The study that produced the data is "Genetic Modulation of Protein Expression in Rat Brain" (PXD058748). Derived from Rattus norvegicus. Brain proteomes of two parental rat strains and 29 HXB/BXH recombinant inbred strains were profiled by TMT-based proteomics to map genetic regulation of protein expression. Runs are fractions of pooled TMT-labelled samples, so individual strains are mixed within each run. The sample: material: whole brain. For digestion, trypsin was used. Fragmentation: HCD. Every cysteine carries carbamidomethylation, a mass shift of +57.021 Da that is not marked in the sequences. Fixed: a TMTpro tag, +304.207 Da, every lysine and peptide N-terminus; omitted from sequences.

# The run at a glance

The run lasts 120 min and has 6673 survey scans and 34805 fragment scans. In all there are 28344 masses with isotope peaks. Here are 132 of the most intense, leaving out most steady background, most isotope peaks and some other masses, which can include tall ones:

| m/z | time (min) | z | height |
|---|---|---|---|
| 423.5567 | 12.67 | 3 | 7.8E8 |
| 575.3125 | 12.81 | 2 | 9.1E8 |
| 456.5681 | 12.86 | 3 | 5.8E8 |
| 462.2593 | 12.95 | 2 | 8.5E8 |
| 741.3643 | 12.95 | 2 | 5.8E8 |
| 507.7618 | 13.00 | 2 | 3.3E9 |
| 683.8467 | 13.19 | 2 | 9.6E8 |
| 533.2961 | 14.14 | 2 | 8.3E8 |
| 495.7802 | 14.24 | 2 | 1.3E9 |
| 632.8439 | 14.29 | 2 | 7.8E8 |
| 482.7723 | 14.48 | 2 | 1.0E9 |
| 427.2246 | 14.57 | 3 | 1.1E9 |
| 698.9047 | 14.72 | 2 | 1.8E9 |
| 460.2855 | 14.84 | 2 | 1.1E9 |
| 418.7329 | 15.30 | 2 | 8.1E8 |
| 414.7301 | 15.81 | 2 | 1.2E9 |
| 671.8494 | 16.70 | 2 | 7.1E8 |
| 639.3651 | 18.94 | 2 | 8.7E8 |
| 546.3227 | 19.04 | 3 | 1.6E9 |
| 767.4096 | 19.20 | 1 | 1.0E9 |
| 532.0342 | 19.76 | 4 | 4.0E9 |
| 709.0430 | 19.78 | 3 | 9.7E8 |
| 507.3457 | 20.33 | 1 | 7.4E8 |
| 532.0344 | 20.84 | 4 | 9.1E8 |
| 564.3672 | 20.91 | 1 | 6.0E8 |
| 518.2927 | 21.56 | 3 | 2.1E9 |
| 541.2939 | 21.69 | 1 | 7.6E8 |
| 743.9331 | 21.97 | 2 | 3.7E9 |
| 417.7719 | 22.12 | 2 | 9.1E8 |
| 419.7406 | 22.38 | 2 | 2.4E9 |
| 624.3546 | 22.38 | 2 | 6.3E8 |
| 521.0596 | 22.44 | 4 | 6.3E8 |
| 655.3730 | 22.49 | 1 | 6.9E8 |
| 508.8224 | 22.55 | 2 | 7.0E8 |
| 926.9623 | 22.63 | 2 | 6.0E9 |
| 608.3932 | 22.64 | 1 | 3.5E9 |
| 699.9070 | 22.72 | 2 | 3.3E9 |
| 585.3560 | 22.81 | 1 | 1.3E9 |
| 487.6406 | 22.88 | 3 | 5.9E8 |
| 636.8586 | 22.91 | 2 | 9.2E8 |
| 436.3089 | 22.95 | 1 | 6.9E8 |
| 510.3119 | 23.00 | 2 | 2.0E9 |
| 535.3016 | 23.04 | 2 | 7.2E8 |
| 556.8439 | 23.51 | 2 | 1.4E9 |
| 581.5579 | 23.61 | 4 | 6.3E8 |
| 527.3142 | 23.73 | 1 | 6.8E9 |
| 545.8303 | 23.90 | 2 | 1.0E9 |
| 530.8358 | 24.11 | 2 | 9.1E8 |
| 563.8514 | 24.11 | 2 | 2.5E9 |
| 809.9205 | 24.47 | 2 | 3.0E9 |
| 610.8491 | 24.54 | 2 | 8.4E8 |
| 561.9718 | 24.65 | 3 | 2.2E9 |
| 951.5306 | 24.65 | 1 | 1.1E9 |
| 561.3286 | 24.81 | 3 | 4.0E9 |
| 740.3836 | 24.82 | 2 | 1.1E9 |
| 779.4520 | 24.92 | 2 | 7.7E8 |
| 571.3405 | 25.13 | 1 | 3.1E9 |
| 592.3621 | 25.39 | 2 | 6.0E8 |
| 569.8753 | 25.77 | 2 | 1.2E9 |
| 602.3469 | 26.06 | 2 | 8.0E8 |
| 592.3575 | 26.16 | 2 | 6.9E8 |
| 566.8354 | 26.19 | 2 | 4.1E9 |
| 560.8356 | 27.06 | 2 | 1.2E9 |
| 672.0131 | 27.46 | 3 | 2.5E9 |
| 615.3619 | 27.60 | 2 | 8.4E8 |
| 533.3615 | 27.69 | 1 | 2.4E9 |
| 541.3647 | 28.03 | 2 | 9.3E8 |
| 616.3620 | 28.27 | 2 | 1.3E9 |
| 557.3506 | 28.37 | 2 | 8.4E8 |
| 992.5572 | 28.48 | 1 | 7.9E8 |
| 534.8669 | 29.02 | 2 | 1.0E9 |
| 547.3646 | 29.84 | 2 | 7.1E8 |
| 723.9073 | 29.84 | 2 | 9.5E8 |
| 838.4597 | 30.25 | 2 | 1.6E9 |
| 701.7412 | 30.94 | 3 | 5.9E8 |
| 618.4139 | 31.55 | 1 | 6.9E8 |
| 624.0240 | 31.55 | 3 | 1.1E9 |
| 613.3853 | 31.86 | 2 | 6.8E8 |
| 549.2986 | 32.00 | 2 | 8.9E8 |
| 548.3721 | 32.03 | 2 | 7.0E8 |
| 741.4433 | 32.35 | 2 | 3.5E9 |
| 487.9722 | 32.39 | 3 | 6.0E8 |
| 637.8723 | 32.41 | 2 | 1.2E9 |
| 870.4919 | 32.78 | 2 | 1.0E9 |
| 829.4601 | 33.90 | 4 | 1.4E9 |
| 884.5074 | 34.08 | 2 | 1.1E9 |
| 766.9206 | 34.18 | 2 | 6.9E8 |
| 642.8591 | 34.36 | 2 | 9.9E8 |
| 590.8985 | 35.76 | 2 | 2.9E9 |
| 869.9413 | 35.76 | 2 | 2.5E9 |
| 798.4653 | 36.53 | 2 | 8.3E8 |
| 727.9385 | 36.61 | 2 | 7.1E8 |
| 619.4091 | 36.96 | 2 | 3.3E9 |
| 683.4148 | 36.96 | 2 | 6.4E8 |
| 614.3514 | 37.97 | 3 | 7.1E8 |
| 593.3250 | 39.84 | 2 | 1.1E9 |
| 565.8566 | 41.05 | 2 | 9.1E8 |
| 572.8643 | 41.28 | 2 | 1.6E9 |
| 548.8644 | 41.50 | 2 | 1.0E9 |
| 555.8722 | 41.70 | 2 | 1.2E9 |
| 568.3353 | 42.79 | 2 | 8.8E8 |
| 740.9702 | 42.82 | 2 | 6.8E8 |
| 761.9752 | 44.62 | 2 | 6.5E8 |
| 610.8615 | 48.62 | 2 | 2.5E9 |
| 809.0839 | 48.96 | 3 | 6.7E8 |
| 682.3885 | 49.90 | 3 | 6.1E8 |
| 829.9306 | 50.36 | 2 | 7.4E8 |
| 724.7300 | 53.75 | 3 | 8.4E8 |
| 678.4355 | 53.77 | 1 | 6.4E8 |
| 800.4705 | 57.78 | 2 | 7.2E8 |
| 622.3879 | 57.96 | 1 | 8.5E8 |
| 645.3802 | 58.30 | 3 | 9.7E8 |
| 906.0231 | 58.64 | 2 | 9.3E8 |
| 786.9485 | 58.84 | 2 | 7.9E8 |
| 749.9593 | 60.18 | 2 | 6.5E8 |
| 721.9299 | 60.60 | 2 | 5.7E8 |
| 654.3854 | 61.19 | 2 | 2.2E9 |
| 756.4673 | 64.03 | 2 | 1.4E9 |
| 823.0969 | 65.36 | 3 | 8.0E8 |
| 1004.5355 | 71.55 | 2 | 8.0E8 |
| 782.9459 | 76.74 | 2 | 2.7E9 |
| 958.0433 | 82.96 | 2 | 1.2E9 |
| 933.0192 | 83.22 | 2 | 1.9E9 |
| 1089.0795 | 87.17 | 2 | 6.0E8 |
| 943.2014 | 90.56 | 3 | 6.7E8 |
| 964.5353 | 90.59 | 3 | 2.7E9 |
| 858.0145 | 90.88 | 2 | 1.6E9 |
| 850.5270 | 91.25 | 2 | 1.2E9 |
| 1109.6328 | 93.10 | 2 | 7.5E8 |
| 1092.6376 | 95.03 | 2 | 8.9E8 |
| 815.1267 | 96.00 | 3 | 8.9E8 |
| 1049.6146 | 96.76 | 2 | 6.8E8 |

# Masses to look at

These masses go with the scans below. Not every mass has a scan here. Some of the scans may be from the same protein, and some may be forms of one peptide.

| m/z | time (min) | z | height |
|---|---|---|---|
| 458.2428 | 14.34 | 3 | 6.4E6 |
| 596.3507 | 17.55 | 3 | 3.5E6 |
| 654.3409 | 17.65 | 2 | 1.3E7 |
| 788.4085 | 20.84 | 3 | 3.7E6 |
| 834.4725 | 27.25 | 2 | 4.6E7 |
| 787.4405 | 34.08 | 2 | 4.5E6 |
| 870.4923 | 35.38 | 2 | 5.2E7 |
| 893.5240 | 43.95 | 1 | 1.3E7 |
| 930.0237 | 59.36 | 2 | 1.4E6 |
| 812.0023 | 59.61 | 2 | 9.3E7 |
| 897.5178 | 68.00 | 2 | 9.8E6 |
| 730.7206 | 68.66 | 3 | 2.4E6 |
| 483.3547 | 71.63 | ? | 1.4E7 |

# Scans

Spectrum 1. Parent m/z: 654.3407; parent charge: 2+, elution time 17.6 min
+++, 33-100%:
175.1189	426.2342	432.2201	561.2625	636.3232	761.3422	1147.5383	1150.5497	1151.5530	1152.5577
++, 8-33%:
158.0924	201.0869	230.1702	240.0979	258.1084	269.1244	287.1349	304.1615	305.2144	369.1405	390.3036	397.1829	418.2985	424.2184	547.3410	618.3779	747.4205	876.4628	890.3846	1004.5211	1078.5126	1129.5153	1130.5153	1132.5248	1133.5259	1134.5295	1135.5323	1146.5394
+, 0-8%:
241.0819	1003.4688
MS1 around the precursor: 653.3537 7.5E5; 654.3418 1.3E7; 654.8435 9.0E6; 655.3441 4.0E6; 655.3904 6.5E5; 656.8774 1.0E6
Best hit: LEAEEQER, 0.99
Protein: H-caldesmon (Q99N97)
Peaks accounted for: y1-NH3 (158.0924) | y1 (175.1189) | y2-NH3 (287.1349) | y2 (304.1615) | cleaved tag (305.2144) | a1 (390.3036) | b1 (418.2985) | y3 (432.2201) | b2 (547.3410) | y4 (561.2625) | b3 (618.3779) | b4 (747.4205) | y6 (761.3422) | b5 (876.4628) | y7 (890.3846) | b6 (1004.5211)

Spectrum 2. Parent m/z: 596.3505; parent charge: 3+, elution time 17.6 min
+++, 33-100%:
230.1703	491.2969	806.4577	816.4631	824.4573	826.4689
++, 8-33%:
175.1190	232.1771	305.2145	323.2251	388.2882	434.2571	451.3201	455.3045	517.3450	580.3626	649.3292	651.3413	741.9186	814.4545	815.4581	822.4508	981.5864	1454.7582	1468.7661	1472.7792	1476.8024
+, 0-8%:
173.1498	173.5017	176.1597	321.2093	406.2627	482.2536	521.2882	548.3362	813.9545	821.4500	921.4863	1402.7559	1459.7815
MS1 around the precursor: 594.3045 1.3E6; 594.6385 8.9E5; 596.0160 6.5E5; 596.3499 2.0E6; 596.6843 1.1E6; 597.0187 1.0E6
Best hit: EKDPEEK, 0.98
Protein: Histone deacetylase 1 (Hdac1, Q4QQW4)
Peaks accounted for: cleaved tag (305.2145) | a1 (406.2627) | b1 (434.2571) | y1 (451.3201) | b3^2 (491.2969) | y2 (580.3626) | y4 (806.4577) | y5 (921.4863) | b3 (981.5864)

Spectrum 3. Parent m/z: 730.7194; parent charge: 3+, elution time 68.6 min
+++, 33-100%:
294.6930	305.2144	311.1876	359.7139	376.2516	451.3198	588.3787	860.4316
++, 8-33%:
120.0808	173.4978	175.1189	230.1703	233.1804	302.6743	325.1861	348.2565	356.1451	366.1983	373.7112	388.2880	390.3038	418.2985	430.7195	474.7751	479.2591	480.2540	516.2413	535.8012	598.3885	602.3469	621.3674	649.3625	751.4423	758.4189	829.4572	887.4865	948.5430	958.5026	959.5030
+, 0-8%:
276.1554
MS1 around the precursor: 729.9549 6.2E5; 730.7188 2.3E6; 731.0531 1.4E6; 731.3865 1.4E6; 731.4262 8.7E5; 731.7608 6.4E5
Best hit: APEEEVAFDFYHK, 0.99
Protein: E3 ubiquitin-protein ligase (Ubr1, D5MTG9)
Peaks accounted for: imm. F (120.0808) | y2^2 (294.6930) | cleaved tag (305.2144) | a1 (348.2565) | internal PEE (356.1451) | b1 (376.2516) | y1 (451.3198) | y2 (588.3787) | b3 (602.3469) | y3 (751.4423) | b5 (860.4316) | b6 (959.5030)

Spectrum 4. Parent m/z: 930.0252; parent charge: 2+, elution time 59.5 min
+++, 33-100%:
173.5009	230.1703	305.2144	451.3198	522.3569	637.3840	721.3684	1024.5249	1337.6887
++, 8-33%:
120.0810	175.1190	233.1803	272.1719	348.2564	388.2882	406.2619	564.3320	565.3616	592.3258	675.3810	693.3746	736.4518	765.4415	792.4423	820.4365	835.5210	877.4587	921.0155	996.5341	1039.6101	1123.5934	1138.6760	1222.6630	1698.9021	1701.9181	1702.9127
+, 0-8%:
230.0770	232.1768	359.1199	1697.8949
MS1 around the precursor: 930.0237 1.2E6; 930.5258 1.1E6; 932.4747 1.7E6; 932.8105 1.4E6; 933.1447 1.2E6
Best hit: TGEEVGFVVDAK, 0.99
Protein: Filamin B (Flnb, A0A0G2JXT8)
Peaks accounted for: imm. F (120.0810) | cleaved tag (305.2144) | b1 (406.2619) | y1 (451.3198) | y2 (522.3569) | a3 (564.3320) | b3 (592.3258) | y3 (637.3840) | a4 (693.3746) | b4 (721.3684) | y4 (736.4518) | a5 (792.4423) | b5 (820.4365) | y5 (835.5210) | b6 (877.4587) | parent-H2O^2 (921.0155) | a7 (996.5341) | b7 (1024.5249) | y7 (1039.6101) | b8 (1123.5934) | y8 (1138.6760) | b9 (1222.6630) | b10 (1337.6887)

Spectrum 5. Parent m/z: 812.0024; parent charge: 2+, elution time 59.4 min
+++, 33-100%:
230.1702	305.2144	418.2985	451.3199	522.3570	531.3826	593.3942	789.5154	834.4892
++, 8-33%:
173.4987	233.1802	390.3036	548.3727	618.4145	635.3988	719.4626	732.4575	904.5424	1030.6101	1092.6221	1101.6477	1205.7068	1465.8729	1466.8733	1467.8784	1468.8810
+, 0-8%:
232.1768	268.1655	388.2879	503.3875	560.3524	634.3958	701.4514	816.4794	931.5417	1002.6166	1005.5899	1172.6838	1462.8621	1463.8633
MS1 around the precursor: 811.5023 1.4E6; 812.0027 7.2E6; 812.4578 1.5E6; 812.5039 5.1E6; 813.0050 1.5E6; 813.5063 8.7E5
Best hit: LLSTDPVAAK, 0.99
Protein: AP-1 complex subunit beta-1 (Ap1b1, P52303)
Peaks accounted for: internal PVA (268.1655) | cleaved tag (305.2144) | a1 (390.3036) | b1 (418.2985) | y1 (451.3199) | a2 (503.3875) | y2 (522.3570) | b2 (531.3826) | y3 (593.3942) | b3 (618.4145) | b4-H2O (701.4514) | b4 (719.4626) | y5 (789.5154) | b5-H2O (816.4794) | b5 (834.4892) | y6 (904.5424) | b6 (931.5417) | a7 (1002.6166) | y7 (1005.5899) | b7 (1030.6101) | y8 (1092.6221) | b8 (1101.6477) | b9 (1172.6838) | y9 (1205.7068)

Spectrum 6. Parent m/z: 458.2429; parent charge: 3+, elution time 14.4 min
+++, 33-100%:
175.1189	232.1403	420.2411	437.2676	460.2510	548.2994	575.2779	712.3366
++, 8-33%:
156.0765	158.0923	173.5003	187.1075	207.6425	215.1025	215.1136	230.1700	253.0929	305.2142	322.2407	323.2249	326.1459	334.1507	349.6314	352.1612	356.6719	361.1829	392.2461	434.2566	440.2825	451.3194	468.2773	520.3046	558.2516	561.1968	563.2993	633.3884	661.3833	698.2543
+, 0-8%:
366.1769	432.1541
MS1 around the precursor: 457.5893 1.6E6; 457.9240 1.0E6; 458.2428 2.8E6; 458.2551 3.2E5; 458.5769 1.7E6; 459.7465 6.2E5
Best hit: DQIHDVEGR, 0.99
Protein: Leucine-rich repeat flightless-interacting protein 2 (Lrrfip2, A0A8I5ZUL9)
Peaks accounted for: y1-NH3 (158.0923) | y1 (175.1189) | internal DV-CO (187.1075) | internal DV (215.1025) | y2-NH3 (215.1136) | y2 (232.1403) | internal HD (253.0929) | cleaved tag (305.2142) | internal HDV (352.1612) | y6^2 (356.6719) | y3 (361.1829) | internal IHD (366.1769) | a1 (392.2461) | b1 (420.2411) | y4 (460.2510) | a2 (520.3046) | b2 (548.2994) | y5-NH3 (558.2516) | y5 (575.2779) | a3 (633.3884) | b3 (661.3833) | y6 (712.3366)

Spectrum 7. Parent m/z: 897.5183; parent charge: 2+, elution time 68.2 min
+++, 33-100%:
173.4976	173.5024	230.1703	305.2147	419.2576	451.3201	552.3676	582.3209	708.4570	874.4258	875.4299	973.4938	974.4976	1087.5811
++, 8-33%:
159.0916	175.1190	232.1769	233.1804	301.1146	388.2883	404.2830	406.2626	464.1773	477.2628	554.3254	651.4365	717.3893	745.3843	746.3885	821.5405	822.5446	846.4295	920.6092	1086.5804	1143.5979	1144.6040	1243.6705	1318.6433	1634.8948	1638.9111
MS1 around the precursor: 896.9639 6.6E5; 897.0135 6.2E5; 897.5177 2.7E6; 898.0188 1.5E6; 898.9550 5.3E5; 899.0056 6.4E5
Best hit: NYYEVLGVTK, 0.99
Protein: DnaJ homolog subfamily B member 14 (Dnajb14, A6HW09)
Peaks accounted for: cleaved tag (305.2147) | b1 (419.2576) | y1 (451.3201) | y2 (552.3676) | a2 (554.3254) | b2 (582.3209) | y3 (651.4365) | y4 (708.4570) | a3 (717.3893) | b3 (745.3843) | y5 (821.5405) | a4 (846.4295) | b4 (874.4258) | b4+i (875.4299) | y6 (920.6092) | b5 (973.4938) | b6 (1086.5804) | b7 (1143.5979) | b7+i (1144.6040)

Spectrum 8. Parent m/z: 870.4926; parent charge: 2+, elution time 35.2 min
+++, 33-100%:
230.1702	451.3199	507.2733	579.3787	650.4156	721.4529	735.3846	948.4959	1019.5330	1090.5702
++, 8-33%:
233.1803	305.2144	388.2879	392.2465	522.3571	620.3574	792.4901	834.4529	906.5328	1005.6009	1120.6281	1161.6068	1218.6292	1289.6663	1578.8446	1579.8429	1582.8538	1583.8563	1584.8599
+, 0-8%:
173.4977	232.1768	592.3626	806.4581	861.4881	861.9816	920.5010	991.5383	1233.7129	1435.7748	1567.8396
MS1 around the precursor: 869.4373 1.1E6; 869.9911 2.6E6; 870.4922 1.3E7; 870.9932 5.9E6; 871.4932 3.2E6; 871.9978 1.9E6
Best hit: SDIDVNAAAGAK, 0.99
Protein: CLIP-associating protein 2 (Clasp2, Q99JD4)
Peaks accounted for: cleaved tag (305.2144) | b1 (392.2465) | y1 (451.3199) | b2 (507.2733) | y2 (522.3571) | y3 (579.3787) | a3 (592.3626) | b3 (620.3574) | y4 (650.4156) | y5 (721.4529) | b4 (735.3846) | y6 (792.4901) | a5 (806.4581) | b5 (834.4529) | parent-H2O^2 (861.4881) | parent-NH3^2 (861.9816) | y7 (906.5328) | a6 (920.5010) | b6 (948.4959) | a7 (991.5383) | y8 (1005.6009) | b7 (1019.5330) | b8 (1090.5702) | y9 (1120.6281) | b9 (1161.6068) | b10 (1218.6292) | y10 (1233.7129) | b11 (1289.6663)

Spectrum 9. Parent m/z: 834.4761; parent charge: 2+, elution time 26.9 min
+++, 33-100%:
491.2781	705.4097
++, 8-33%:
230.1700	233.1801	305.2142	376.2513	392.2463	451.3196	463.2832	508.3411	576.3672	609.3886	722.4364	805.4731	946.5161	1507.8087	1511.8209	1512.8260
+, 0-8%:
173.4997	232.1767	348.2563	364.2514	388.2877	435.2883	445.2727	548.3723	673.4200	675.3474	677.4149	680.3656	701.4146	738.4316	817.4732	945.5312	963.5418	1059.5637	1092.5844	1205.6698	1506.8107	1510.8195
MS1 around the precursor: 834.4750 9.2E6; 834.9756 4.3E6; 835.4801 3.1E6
Best hit: SALEQPETGK, 0.99
Protein: Zinc finger CCCH-type containing 4 (Zc3h4, A0A8I6G746)
Peaks accounted for: cleaved tag (305.2142) | a1 (364.2514) | b1 (392.2463) | a2 (435.2883) | b2-H2O (445.2727) | y1 (451.3196) | b2 (463.2832) | y2 (508.3411) | a3 (548.3723) | b3 (576.3672) | y3 (609.3886) | a4 (677.4149) | b4 (705.4097) | y4 (738.4316) | y5-H2O (817.4732) | y6-H2O (945.5312) | y6-NH3 (946.5161) | y6 (963.5418) | b7 (1059.5637) | y7 (1092.5844) | y8 (1205.6698)

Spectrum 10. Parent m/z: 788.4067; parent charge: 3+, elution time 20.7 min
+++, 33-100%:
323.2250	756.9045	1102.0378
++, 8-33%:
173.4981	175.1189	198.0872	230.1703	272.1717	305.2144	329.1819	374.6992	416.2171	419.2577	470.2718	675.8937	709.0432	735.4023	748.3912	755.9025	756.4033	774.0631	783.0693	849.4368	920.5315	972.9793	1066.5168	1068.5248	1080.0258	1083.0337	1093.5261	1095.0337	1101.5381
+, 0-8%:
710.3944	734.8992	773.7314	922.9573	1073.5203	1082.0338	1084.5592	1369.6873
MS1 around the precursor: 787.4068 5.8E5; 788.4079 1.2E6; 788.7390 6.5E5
Best hit: NTGNGTQSSMGSPLTRPTPR, 0.90
Protein: CLIP-associating protein 2 (Clasp2, Q99JD4)
Peaks accounted for: y1 (175.1189) | y2 (272.1717) | cleaved tag (305.2144) | b1 (419.2577) | y4 (470.2718) | y6-NH3 (710.3944) | b5 (748.3912) | b6 (849.4368) | y8-NH3 (920.5315) | y19^2 (972.9793) | y13-NH3 (1369.6873)

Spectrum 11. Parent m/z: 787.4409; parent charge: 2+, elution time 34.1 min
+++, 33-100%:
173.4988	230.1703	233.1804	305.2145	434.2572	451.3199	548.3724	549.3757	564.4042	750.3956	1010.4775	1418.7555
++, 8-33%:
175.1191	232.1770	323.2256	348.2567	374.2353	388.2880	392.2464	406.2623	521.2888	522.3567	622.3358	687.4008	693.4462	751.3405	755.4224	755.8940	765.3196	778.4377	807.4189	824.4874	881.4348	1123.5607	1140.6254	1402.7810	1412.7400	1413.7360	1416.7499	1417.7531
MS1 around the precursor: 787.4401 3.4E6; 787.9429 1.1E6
Best hit: ESTQMELK, 0.99
Protein: Proline-rich coiled-coil 2B (Prrc2b, D3ZZ51)
Peaks accounted for: cleaved tag (305.2145) | a1 (406.2623) | b1 (434.2572) | y1 (451.3199) | b2 (521.2888) | y2 (564.4042) | b3 (622.3358) | y3 (693.4462) | b4 (750.3956) | parent-H2O^2 (778.4377) | y4 (824.4874) | b5 (881.4348) | b6 (1010.4775) | b7 (1123.5607) | y7 (1140.6254)

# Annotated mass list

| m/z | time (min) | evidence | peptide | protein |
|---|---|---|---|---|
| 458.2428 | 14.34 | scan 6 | DQIHDVEGR | Lrrfip2 |
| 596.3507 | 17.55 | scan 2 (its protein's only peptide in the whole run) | EKDPEEK | Hdac1 (rests on one peptide) |
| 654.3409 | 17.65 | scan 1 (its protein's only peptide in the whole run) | LEAEEQER | H-caldesmon (Q99N97) (rests on one peptide) |
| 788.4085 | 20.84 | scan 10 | NTGNGTQSSMGSPLTRPTPR | Clasp2 |
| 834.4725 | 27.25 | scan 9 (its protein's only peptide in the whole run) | SALEQPETGK | Zc3h4 (rests on one peptide) |
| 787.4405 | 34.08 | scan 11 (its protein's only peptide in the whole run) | ESTQMELK | Prrc2b (rests on one peptide) |
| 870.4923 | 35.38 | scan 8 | SDIDVNAAAGAK | Clasp2 |
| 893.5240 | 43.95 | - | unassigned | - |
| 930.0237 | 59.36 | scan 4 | TGEEVGFVVDAK | Flnb |
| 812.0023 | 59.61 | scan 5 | LLSTDPVAAK | Ap1b1 |
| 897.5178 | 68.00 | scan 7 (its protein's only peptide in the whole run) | NYYEVLGVTK | Dnajb14 (rests on one peptide) |
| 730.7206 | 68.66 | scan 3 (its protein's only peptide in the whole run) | APEEEVAFDFYHK | Ubr1 (rests on one peptide) |
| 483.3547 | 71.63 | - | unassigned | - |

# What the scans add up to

- Scans 8 and 10: 2 peptides of CLIP-associating protein 2 (Clasp2, Q99JD4). These scans cover residues 376-387 and 873-892 of its 1286 residues.